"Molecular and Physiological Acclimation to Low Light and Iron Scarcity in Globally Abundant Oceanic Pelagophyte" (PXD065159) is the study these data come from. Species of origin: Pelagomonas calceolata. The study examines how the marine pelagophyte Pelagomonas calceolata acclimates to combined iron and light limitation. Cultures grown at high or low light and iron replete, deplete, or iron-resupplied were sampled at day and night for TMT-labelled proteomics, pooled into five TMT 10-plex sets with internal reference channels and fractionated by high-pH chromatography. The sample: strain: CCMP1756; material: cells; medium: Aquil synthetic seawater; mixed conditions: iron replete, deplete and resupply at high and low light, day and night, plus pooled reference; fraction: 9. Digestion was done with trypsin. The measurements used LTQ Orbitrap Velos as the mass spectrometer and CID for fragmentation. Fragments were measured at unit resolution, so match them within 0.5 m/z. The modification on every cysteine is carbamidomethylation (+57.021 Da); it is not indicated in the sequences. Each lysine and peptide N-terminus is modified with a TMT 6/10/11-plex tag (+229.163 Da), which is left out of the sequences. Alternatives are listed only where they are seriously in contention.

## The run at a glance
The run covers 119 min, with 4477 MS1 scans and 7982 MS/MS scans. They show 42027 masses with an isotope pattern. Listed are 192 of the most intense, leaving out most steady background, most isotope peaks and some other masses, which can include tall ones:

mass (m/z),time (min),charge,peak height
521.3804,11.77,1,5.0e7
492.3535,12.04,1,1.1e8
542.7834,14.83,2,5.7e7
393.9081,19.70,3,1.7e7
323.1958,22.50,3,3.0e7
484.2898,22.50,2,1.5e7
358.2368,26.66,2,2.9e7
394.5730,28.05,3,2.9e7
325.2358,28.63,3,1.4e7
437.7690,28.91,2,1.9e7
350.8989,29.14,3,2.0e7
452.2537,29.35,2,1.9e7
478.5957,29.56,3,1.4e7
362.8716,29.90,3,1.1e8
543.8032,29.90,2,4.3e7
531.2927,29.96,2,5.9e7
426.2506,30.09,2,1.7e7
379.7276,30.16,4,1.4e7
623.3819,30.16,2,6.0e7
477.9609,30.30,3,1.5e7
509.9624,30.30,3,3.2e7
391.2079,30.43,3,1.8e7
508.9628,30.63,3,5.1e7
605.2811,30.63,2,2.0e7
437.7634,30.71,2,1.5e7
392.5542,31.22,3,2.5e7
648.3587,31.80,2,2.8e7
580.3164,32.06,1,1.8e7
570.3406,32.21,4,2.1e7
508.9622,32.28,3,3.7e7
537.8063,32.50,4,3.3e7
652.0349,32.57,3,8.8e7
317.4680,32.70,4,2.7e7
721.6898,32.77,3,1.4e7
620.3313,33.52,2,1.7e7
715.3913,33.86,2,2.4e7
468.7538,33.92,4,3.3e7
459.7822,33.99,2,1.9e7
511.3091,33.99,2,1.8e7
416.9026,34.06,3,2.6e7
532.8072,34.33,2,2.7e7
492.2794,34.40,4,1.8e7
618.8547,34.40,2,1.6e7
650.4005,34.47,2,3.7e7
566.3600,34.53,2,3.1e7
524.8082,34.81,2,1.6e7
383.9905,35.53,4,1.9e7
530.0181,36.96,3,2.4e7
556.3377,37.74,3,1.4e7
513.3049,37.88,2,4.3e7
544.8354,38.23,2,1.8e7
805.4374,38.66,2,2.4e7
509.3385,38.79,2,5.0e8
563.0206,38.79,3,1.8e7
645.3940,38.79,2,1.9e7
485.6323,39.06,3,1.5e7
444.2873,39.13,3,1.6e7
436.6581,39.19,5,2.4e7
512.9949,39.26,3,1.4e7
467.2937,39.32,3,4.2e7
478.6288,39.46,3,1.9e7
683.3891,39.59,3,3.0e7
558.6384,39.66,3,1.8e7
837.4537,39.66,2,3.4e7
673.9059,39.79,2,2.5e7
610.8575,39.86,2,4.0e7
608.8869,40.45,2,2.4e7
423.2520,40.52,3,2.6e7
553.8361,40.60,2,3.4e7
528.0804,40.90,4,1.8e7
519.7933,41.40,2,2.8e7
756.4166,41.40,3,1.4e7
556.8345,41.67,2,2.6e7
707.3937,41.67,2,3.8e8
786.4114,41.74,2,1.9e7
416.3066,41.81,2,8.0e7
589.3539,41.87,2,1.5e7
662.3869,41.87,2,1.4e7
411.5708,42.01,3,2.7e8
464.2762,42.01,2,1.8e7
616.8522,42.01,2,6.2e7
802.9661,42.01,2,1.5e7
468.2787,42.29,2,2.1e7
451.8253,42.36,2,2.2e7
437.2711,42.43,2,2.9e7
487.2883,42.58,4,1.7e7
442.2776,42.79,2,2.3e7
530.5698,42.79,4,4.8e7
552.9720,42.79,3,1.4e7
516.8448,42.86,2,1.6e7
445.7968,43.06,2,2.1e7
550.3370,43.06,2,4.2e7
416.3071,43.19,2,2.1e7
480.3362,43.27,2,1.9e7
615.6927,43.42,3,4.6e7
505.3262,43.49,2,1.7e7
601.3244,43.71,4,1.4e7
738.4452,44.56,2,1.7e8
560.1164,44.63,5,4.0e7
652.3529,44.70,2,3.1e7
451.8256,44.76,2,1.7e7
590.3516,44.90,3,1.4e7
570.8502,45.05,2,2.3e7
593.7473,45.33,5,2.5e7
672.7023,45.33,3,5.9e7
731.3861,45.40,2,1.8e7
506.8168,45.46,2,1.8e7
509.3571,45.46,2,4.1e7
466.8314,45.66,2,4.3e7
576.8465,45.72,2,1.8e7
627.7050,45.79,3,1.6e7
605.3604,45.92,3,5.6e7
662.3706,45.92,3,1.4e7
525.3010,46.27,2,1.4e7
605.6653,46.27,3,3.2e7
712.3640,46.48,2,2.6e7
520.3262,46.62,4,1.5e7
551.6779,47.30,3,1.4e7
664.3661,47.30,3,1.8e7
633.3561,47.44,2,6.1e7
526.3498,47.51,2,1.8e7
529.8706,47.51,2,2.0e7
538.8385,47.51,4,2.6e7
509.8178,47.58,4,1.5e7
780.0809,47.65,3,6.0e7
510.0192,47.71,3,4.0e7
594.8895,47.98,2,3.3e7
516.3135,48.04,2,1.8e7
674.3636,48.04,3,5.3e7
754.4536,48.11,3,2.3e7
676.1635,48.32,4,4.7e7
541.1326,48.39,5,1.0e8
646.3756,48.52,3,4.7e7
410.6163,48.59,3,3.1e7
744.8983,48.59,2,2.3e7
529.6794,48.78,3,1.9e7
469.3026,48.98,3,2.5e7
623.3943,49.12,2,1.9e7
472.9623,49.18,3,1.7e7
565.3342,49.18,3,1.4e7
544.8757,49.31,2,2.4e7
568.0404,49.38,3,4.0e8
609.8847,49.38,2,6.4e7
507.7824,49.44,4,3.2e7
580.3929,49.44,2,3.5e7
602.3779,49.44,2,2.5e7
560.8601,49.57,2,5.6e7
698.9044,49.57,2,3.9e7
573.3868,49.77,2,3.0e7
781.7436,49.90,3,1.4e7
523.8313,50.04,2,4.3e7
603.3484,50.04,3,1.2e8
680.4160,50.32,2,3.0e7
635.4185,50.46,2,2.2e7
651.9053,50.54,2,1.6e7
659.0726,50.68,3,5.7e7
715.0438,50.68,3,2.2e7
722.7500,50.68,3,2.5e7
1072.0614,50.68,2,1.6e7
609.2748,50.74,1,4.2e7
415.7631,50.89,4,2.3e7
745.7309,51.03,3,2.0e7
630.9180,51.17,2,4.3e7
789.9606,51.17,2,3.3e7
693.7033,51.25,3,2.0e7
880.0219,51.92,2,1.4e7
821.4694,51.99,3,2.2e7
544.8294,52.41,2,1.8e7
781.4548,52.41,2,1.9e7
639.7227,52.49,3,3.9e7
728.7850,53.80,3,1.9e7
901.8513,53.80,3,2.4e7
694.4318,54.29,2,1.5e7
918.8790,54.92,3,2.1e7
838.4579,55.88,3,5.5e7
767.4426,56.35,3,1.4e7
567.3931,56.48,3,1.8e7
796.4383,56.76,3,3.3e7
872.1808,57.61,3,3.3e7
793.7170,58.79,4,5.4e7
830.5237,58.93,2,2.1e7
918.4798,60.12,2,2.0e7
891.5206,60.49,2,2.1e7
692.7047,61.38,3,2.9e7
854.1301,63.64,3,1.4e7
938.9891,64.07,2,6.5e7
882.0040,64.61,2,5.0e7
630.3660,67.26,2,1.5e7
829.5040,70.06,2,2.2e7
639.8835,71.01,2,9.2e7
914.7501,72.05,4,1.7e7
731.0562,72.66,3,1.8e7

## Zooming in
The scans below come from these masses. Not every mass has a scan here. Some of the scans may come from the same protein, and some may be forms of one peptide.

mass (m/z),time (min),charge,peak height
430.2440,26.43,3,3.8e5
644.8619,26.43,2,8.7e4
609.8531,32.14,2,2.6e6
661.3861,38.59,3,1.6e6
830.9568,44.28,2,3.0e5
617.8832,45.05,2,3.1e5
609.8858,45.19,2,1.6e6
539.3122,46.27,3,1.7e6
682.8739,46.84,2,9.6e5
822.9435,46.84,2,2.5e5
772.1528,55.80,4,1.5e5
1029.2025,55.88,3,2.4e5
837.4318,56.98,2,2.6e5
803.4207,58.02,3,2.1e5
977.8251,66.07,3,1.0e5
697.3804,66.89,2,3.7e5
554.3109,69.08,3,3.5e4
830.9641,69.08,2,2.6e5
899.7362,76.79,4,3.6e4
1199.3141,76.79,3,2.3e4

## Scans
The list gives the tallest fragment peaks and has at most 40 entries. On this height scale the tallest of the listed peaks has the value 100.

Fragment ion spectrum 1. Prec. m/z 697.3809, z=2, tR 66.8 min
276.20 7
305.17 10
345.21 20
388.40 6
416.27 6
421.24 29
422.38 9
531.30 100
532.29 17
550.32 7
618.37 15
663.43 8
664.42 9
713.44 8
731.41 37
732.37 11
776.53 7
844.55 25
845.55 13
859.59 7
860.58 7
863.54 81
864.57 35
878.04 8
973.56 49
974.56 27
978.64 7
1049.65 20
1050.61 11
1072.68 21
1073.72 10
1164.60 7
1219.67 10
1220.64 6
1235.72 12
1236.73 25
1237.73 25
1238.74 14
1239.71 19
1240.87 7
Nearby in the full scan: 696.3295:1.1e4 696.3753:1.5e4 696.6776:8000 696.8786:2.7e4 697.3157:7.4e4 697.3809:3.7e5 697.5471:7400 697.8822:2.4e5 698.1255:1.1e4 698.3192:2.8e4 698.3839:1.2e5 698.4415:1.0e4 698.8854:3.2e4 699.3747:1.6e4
What each peak is: {"b3": 531.30, "y7": 863.54, "b7": 973.56, "b5": 731.41, "y7 13C": 864.57, "y3": 421.24, "b7 13C": 974.56, "b6": 844.55, "b8": 1072.68, "y9": 1049.65, "b1": 345.21, "b4": 618.37, "b5 13C": 732.37, "y9 13C": 1050.61, "b8 13C": 1073.72, "y2-NH3": 305.17, "b9": 1219.67, "y3 13C": 422.38, "y5": 663.43, "b5-H2O": 713.44, "y8": 978.64, "y4": 550.32, "y6": 776.53, "b2": 416.27, "a2": 388.40, "b9 13C": 1220.64}
Candidate peptides:
1. DADSLLEVFR [99%]
From: ABC transporter domain-containing protein (PECAL_1P28070, A0A8J2WS80)

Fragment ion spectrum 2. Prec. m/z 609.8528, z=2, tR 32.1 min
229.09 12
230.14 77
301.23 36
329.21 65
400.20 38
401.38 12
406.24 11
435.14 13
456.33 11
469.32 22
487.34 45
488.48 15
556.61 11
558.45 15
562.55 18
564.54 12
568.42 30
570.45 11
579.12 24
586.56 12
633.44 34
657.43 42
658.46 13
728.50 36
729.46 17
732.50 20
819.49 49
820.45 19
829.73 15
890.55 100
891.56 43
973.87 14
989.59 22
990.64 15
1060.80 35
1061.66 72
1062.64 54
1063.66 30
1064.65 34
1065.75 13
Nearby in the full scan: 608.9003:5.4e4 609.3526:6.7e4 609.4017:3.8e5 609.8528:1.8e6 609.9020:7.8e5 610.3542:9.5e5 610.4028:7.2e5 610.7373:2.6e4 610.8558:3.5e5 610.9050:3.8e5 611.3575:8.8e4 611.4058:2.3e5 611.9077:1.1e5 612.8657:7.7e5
What each peak is: {"y10": 890.55, "b1": 329.21, "y9": 819.49, "b3": 487.34, "y10 13C": 891.56, "b5": 657.43, "b2": 400.20, "b6": 728.50, "a1": 301.23, "y7": 633.44, "b4-H2O": 568.42, "b3-H2O": 469.32, "y8": 732.50, "y9 13C": 820.45, "b6 13C": 729.46, "a4": 558.45, "b3 13C": 488.48, "b5 13C": 658.46, "b2 13C": 401.38, "b4": 586.56, "y2-NH3": 229.09}
Candidate peptides:
1. VASVAATGSAR [99%]
From: PX domain-containing protein (PCAL00307_LOCUS21353, A0A7S4A709)

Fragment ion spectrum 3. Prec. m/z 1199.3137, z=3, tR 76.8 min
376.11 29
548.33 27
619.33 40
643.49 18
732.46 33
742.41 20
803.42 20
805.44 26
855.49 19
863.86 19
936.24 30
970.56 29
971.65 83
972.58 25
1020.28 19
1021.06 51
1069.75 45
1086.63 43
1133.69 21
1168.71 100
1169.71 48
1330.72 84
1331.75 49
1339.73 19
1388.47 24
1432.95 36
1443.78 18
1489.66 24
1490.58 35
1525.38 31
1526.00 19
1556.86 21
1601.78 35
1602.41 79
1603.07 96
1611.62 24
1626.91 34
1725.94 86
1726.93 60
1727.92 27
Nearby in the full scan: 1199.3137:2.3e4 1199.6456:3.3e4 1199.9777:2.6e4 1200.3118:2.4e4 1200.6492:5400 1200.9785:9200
What each peak is: {"b9": 1168.71, "b15": 1725.94, "y11": 1330.72, "y8": 971.65, "b15 13C": 1726.93, "y11 13C": 1331.75, "b9 13C": 1169.71, "b8": 1069.75, "y9": 1086.63, "y4": 619.33, "b26(2+)": 1432.95, "b30-H2O(2+)": 1601.78, "b14": 1626.91, "y5": 732.46, "y16(2+)": 936.24, "b7": 970.56, "y1": 376.11, "y3": 548.33, "y8 13C": 972.58, "b25-H2O(2+)": 1388.47, "b27(2+)": 1489.66, "b20(2+)": 1133.69, "y13": 1556.86, "b5": 742.41, "y6": 803.42, "b11": 1339.73, "b6": 855.49, "b15(2+)": 863.86, "b4": 643.49, "y12": 1443.78}
Candidate peptides:
1. WGAVVLDVVGNDTAVGQELIEDDPAALATAK [99%]
From: PX domain-containing protein (PCAL00307_LOCUS21353, A0A7S4A709)

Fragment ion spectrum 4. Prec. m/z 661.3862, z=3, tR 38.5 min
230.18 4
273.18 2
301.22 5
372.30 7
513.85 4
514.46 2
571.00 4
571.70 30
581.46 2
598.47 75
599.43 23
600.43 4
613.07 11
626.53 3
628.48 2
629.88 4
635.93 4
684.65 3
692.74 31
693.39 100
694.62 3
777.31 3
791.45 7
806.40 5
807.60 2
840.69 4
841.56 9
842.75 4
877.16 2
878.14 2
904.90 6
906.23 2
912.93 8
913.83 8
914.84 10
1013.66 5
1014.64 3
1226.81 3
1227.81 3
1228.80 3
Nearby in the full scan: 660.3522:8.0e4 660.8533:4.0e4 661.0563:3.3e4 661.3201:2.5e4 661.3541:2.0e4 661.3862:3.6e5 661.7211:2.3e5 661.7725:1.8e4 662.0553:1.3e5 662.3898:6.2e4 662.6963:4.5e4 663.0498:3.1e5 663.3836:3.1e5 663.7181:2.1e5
What each peak is: {"b9(2+)": 693.39, "y5": 598.47, "b7(2+)": 571.70, "y5 13C": 599.43, "y7 or y13(2+)": 841.56, "b2": 372.30, "b13(2+)": 904.90, "b1": 301.22, "b6(2+)": 513.85, "b12(2+)": 840.69, "b8-H2O(2+)": 626.53, "y5-NH3": 581.46}
Candidate peptides:
1. AAPSLKDQDPVVQR [99%]
From: arginine--tRNA ligase (PCAL00307_LOCUS12335, A0A7S3ZX63)

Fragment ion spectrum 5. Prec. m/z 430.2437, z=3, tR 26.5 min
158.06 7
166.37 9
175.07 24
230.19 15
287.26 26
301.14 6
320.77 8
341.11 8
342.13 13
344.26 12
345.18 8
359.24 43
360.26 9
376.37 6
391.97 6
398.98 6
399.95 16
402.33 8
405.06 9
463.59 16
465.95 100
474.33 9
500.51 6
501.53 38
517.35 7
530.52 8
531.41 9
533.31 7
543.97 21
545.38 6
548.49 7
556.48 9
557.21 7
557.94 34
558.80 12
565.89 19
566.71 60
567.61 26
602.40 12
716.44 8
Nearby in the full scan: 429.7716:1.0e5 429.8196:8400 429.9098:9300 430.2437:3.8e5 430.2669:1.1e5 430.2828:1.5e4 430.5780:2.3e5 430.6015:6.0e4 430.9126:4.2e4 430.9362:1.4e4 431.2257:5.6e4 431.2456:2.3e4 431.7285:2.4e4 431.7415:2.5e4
What each peak is: {"y9(2+) or b7(2+)": 465.95, "y3 or b1": 359.24, "b8(2+)": 501.53, "b9(2+)": 557.94, "y8(3+)": 287.26, "y1": 175.07, "b4(2+)": 344.26, "y6": 602.40, "y4": 474.33, "b3": 531.41, "a2": 402.33, "y1-NH3": 158.06, "y5": 545.38}
Candidate peptides:
1. EATRGADALR [98%]
From: PX domain-containing protein (PCAL00307_LOCUS21353, A0A7S4A709)

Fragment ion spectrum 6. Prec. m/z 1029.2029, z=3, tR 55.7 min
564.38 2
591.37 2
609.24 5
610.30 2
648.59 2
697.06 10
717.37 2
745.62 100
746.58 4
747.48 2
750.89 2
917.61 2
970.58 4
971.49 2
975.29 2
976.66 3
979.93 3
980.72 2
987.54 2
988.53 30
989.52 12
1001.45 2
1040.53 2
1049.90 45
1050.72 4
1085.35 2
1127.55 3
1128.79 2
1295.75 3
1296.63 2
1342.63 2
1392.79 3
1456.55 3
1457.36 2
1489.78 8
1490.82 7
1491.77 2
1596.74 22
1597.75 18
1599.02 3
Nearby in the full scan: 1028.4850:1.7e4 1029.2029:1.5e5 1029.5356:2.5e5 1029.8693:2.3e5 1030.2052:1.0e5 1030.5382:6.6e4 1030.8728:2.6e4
What each peak is: {"y15(2+)": 745.62, "y21(2+)": 1049.90, "b8": 988.53, "b14": 1596.74, "b14 13C": 1597.75, "b8 13C": 989.52, "y14(2+)": 697.06, "y15": 1489.78, "y15 13C": 1490.82, "b8-H2O": 970.58, "y11": 1127.55, "b18(2+)": 979.93, "y13": 1295.75, "y14": 1392.79, "y13(2+)": 648.59, "b8-H2O 13C": 971.49, "y13 13C": 1296.63}
Candidate peptides:
1. AAEIDTSAPPPSTEPPPAPTLAEAAAEVR [90%]
From: PX domain-containing protein (PCAL00307_LOCUS21353, A0A7S4A709)

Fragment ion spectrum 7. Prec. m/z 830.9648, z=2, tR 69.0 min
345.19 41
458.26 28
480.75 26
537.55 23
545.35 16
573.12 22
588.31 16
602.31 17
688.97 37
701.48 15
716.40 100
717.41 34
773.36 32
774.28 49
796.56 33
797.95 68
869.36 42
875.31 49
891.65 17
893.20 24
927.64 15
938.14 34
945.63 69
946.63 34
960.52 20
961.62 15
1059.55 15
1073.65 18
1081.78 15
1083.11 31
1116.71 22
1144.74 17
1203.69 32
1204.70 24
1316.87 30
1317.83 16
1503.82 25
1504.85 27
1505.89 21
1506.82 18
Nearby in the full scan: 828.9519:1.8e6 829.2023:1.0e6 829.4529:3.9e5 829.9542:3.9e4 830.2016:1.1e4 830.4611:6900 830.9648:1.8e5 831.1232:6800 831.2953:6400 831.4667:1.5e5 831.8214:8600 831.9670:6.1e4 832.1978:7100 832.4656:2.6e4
What each peak is: {"b5": 716.40, "y9": 945.63, "b1": 345.19, "y9 13C": 946.63, "b5 13C": 717.41, "y12": 1203.69, "y13": 1316.87, "b2": 458.26, "y12 13C": 1204.70, "y11": 1116.71, "b7": 960.52, "b8": 1073.65, "b9": 1144.74, "b4": 602.31, "y6": 588.31, "b3": 545.35, "y13 13C": 1317.83, "y10": 1059.55, "y7": 701.48, "y9-H2O": 927.64, "b7 13C": 961.62}
Candidate peptides:
1. DLSGNPFLAALASR [99%]
From: Cilia- and flagella-associated protein 299 (PCAL00307_LOCUS21679, A0A7S4A7E3)

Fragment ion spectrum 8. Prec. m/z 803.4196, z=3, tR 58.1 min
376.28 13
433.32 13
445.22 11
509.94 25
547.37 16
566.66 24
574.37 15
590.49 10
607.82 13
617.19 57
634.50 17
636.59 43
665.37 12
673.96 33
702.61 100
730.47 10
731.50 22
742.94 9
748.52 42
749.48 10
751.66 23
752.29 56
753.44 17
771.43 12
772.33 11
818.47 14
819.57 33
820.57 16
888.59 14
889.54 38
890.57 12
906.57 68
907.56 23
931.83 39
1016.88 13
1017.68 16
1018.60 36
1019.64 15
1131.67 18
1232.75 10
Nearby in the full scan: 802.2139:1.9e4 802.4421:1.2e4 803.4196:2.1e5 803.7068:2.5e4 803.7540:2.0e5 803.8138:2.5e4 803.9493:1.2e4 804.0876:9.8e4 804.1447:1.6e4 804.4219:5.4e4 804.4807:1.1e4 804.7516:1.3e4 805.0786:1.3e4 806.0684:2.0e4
What each peak is: {"b13(2+)": 702.61, "y7": 906.57, "b10(2+)": 617.19, "b14(2+)": 752.29, "b11-H2O(2+)": 636.59, "y5": 748.52, "b18(2+)": 931.83, "b7": 889.54, "b8": 1018.60, "b12(2+)": 673.96, "y6": 819.57, "b8(2+)": 509.94, "y7 13C": 907.56, "y5-NH3": 731.50, "b9": 1131.67, "y4": 634.50, "y3": 547.37, "y6 13C": 820.57, "b4": 574.37, "b8 13C": 1019.64, "b6": 818.47, "y2": 433.32, "y1": 376.28, "b7 13C": 890.57, "b10": 1232.75, "y5 13C": 749.48, "y5-H2O": 730.47, "b14-H2O(2+)": 742.94}
Candidate peptides:
1. ASADPFAELTGGGVSANSNGK [99%]
From: Arf-GAP domain-containing protein (PECAL_2P25950, A0A8J2WV21)

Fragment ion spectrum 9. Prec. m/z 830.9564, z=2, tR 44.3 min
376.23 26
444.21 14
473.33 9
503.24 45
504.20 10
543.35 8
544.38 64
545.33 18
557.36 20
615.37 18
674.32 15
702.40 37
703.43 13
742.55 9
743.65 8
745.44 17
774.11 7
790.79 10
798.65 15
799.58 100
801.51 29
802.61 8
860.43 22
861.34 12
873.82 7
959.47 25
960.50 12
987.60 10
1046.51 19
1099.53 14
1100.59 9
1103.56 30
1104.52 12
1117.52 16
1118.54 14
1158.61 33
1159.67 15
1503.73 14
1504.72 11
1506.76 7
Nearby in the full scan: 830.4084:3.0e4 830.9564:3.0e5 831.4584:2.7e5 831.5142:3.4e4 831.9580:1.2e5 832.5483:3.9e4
What each peak is: {"y3": 544.38, "b3": 503.24, "y5": 702.40, "y9": 1158.61, "y6": 801.51, "y1": 376.23, "b7": 959.47, "b6": 860.43, "b8": 1046.51, "y4": 615.37, "y3 13C": 545.33, "b9": 1117.52, "b5": 674.32, "y9 13C": 1159.67, "b9 13C": 1118.54, "b9-H2O": 1099.53, "y5 13C": 703.43, "b6 13C": 861.34, "b7 13C": 960.50, "b3 13C": 504.20, "y7": 987.60, "b9-H2O 13C": 1100.59, "y6 13C": 802.61}
Candidate peptides:
1. ASDGNWVSAPAK [99%]
From: Uncharacterized protein (PECAL_5P03590, A0A8J2SWG7)

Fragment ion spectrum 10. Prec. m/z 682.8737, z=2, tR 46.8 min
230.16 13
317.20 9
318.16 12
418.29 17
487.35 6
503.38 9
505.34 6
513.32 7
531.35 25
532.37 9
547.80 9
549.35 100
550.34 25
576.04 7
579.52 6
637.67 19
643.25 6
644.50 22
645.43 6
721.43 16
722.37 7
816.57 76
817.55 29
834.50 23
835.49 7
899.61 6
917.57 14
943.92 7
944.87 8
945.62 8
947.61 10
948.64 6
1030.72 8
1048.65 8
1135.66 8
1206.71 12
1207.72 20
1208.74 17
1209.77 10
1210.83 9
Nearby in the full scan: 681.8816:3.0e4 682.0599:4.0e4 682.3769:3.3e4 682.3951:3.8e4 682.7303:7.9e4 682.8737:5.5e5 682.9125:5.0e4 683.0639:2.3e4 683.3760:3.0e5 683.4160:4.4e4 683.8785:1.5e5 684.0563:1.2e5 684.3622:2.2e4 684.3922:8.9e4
What each peak is: {"y4": 549.35, "b6": 816.57, "b6 13C": 817.55, "b3 or y4-H2O": 531.35, "y4 13C": 550.34, "y7": 834.50, "b4": 644.50, "b2": 418.29, "y6": 721.43, "b7": 917.57, "y2-NH3": 318.16, "y8": 947.61, "a3": 503.38, "b1 or y2-H2O": 317.20, "b8": 1030.72, "y9": 1048.65, "y7 13C": 835.49, "b3-H2O": 513.32, "y6 13C": 722.37, "b7-H2O": 899.61, "y8 13C": 948.64, "b4 13C": 645.43}
Candidate peptides:
1. STIIGDTICR [99%]
From: arginine--tRNA ligase (PCAL00307_LOCUS12335, A0A7S3ZX63)

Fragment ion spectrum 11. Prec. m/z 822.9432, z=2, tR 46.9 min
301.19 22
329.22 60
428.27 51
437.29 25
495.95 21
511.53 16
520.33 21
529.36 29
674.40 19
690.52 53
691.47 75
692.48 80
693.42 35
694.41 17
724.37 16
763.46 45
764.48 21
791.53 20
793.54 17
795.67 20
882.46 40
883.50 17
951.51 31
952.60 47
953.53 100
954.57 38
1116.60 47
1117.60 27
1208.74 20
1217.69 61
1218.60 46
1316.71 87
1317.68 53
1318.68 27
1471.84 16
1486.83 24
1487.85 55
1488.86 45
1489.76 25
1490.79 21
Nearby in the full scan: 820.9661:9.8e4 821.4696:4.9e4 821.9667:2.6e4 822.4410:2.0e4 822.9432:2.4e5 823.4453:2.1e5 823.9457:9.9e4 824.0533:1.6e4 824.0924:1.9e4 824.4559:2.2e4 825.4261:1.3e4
What each peak is: {"y9": 953.53, "y12": 1316.71, "b4": 692.48, "y11": 1217.69, "b1": 329.22, "y12 13C": 1317.68, "b2": 428.27, "y10": 1116.60, "y11 13C": 1218.60, "b5": 763.46, "y8": 882.46, "y9 13C": 954.57, "b4 13C": 693.42, "b7": 951.51, "b3": 529.36, "y10 13C": 1117.60, "y3": 437.29, "a1": 301.19, "b5 13C": 764.48, "b10": 1208.74, "b4-H2O": 674.40, "y8 13C": 883.50, "y6": 694.41}
Candidate peptides:
1. VVTYASTGAEYVR [99%]
From: PX domain-containing protein (PCAL00307_LOCUS21353, A0A7S4A709)

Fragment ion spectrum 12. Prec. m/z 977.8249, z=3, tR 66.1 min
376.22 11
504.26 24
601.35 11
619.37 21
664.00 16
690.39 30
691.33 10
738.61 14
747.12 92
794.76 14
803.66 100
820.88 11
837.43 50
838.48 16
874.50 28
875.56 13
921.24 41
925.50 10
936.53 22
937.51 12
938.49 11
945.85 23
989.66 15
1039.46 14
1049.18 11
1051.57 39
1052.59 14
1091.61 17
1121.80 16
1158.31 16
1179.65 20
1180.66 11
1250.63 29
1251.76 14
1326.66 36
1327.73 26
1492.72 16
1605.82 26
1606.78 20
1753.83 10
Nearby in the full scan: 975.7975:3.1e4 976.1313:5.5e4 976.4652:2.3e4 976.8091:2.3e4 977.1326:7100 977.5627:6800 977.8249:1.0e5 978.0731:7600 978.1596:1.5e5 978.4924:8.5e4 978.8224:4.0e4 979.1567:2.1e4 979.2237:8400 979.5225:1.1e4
What each peak is: {"b14(2+)": 803.66, "b13(2+)": 747.12, "y5": 837.43, "y7": 1051.57, "y9": 1326.66, "y4": 690.39, "b11": 1250.63, "b8": 874.50, "b14": 1605.82, "y9 13C": 1327.73, "y2": 504.26, "y6": 936.53, "y3": 619.37, "y8": 1179.65, "b14 13C": 1606.78, "y9(2+)": 664.00, "b13": 1492.72, "b19(2+)": 1121.80, "y5 13C": 838.48, "b17-H2O(2+) or b9": 989.66, "y7 13C": 1052.59, "b11 13C": 1251.76, "b8 13C": 875.56, "y6 13C": 937.51, "b5": 601.35, "y8 13C": 1180.66, "y1": 376.22, "y4 13C": 691.33}
Candidate peptides:
1. VGGASSSVDNFNQIFQDVM[+15.9949]ADQK [99%]
From: Plant heme peroxidase family profile domain-containing protein (PCAL00307_LOCUS21080, A0A7S4A6S1)

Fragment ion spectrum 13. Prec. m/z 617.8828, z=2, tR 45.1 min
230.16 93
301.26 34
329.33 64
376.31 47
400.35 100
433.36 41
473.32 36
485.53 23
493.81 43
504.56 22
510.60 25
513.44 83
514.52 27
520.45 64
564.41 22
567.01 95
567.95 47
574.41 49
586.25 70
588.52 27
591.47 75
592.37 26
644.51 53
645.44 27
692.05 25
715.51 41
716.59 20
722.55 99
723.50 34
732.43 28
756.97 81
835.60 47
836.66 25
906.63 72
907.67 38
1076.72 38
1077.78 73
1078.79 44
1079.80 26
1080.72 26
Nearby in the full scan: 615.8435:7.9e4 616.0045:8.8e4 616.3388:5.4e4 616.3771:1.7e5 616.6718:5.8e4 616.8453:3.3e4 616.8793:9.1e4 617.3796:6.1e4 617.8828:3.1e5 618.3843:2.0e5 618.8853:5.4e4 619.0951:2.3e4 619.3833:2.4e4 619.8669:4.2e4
What each peak is: {"b2": 400.35, "y5": 722.55, "b3": 513.44, "y4": 591.47, "y7": 906.63, "b1": 329.33, "y3": 520.45, "b4": 644.51, "y1": 376.31, "y6": 835.60, "y2": 433.36, "b5": 715.51, "y7 13C": 907.67, "a1": 301.26, "y5 13C": 723.50, "b3 13C": 514.52, "b4 13C": 645.44, "y4 13C": 592.37, "y6 13C": 836.66, "a3": 485.53, "b5 13C": 716.59}
Candidate peptides:
1. VAIMASGK [99%]
From: ABC transporter domain-containing protein (PECAL_1P28070, A0A8J2WS80)

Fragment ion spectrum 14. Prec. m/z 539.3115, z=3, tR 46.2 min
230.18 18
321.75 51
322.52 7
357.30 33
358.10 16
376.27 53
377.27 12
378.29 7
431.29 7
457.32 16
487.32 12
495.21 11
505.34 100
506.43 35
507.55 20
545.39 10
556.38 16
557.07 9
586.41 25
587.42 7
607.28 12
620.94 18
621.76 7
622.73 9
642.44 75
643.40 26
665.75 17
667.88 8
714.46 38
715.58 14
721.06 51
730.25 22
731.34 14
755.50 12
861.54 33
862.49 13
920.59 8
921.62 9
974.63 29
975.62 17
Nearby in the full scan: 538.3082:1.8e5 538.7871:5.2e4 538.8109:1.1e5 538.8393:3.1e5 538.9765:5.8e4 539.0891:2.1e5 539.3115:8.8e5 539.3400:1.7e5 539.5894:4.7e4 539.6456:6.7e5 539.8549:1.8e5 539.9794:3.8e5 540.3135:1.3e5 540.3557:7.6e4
What each peak is: {"y2": 505.34, "y3": 642.44, "y1": 376.27, "y3(2+)": 321.75, "b4": 714.46, "y2 13C": 506.43, "b5": 861.54, "b6": 974.63, "y3 13C": 643.40, "b3": 586.41, "b8(2+) or y8-H2O(2+)": 620.94, "b6 13C": 975.62, "b2": 457.32, "b7(2+)": 556.38, "b4 13C": 715.58, "b5 13C": 862.49, "y4": 755.50, "y2-H2O": 487.32, "y1 13C": 377.27, "b5(2+)": 431.29, "b3 13C": 587.42}
Candidate peptides:
1. QVEQFLHEK [99%]
From: Uncharacterized protein (PCAL00307_LOCUS9318, A0A7S4E6L8)

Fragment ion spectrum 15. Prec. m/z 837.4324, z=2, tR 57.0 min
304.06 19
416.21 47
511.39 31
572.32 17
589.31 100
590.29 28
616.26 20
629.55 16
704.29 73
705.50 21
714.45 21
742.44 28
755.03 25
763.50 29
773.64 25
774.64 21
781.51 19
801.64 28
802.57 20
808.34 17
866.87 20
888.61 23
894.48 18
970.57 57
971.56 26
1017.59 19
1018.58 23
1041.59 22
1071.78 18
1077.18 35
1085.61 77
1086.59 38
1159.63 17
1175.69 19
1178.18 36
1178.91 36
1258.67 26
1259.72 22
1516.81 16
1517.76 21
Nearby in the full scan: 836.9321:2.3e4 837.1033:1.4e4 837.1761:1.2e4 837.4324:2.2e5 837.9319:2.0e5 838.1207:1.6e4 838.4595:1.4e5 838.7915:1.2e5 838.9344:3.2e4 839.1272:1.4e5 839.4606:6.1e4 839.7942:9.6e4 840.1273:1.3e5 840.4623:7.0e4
What each peak is: {"y5": 589.31, "b9": 1085.61, "y6": 704.29, "b8": 970.57, "b2": 416.21, "b9 13C": 1086.59, "b6": 742.44, "y5 13C": 590.29, "b8 13C": 971.56, "y12": 1258.67, "y12 13C": 1259.72, "a6": 714.45, "y2": 304.06, "y11": 1159.63, "b4": 572.32, "b5 or y12(2+)": 629.55}
Candidate peptides:
1. ADVGGLLDDVGEER [99%]
From: CRAL-TRIO domain-containing protein (PECAL_1P14000, A0A8J2S804)

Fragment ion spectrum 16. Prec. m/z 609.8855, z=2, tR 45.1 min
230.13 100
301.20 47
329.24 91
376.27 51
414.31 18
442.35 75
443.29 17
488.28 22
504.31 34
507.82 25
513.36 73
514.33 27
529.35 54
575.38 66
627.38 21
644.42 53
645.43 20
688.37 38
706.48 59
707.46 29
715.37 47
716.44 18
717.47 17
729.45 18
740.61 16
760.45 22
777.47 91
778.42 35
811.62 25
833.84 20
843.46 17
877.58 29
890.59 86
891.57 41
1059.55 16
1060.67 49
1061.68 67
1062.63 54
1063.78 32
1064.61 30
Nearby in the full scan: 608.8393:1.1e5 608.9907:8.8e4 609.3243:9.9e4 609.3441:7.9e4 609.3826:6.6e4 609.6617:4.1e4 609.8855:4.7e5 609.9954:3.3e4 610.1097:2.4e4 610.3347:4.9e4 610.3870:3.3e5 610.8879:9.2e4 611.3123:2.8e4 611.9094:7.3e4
What each peak is: {"b1": 329.24, "y5": 777.47, "y6": 890.59, "b2": 442.35, "b3": 513.36, "y3": 575.38, "y4": 706.48, "b4": 644.42, "y1": 376.27, "a1": 301.20, "b5": 715.37, "y6 13C": 891.57, "y5 13C": 778.42, "y2": 504.31, "y4 13C": 707.46, "b3 13C": 514.33, "y5-NH3": 760.45, "b4 13C": 645.43, "b5 13C": 716.44, "a2": 414.31, "b6": 843.46, "b2 13C": 443.29}
Candidate peptides:
1. VIAMAQK [99%]
From: PX domain-containing protein (PCAL00307_LOCUS21353, A0A7S4A709)

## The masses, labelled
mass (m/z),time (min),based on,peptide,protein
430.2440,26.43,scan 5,EATRGADALR,PX domain-containing protein (A0A7S4A709)
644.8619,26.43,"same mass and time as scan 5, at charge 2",EATRGADALR,PX domain-containing protein (A0A7S4A709)
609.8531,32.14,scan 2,VASVAATGSAR,PX domain-containing protein (A0A7S4A709)
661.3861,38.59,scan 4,AAPSLKDQDPVVQR,arginine--tRNA ligase (A0A7S3ZX63)
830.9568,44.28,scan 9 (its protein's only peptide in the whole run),ASDGNWVSAPAK,Uncharacterized protein (A0A8J2SWG7) (rests on one peptide)
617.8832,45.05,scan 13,VAIMASGK,ABC transporter domain-containing protein (A0A8J2WS80)
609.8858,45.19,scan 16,VIAMAQK,PX domain-containing protein (A0A7S4A709)
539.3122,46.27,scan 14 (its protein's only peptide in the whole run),QVEQFLHEK,Uncharacterized protein (A0A7S4E6L8) (rests on one peptide)
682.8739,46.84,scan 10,STIIGDTICR,arginine--tRNA ligase (A0A7S3ZX63)
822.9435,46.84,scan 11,VVTYASTGAEYVR,PX domain-containing protein (A0A7S4A709)
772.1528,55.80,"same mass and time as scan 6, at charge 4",AAEIDTSAPPPSTEPPPAPTLAEAAAEVR,PX domain-containing protein (A0A7S4A709)
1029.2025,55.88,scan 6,AAEIDTSAPPPSTEPPPAPTLAEAAAEVR,PX domain-containing protein (A0A7S4A709)
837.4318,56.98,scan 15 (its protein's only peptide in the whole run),ADVGGLLDDVGEER,CRAL-TRIO domain-containing protein (A0A8J2S804) (rests on one peptide)
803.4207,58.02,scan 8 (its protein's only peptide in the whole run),ASADPFAELTGGGVSANSNGK,Arf-GAP domain-containing protein (A0A8J2WV21) (rests on one peptide)
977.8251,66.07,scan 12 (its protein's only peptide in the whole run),VGGASSSVDNFNQIFQDVM[+15.9949]ADQK,Plant heme peroxidase family profile domain-containing protein (A0A7S4A6S1) (rests on one peptide)
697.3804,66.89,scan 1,DADSLLEVFR,ABC transporter domain-containing protein (A0A8J2WS80)
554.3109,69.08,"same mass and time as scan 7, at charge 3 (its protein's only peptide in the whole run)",DLSGNPFLAALASR,Cilia- and flagella-associated protein 299 (A0A7S4A7E3) (rests on one peptide)
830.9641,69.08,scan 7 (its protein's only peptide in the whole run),DLSGNPFLAALASR,Cilia- and flagella-associated protein 299 (A0A7S4A7E3) (rests on one peptide)
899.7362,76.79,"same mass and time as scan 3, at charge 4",WGAVVLDVVGNDTAVGQELIEDDPAALATAK,PX domain-containing protein (A0A7S4A709)
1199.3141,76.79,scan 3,WGAVVLDVVGNDTAVGQELIEDDPAALATAK,PX domain-containing protein (A0A7S4A709)

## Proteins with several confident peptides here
- Scans 1 and 13: 2 peptides of ABC transporter domain-containing protein (PECAL_1P28070, A0A8J2WS80). These scans cover residues 971-980 and 1060-1067 of its 2141 residues.
- Scans 2, 3, 5, 6, 11 and 16: 6 peptides of PX domain-containing protein (PCAL00307_LOCUS21353, A0A7S4A709). These scans cover residues 203-233, 259-268, 379-407, 438-450, 463-469 and 481-491 of its 577 residues.
- Scans 4 and 10: 2 peptides of arginine--tRNA ligase (PCAL00307_LOCUS12335, A0A7S3ZX63). These scans cover residues 298-311 and 427-436 of its 866 residues.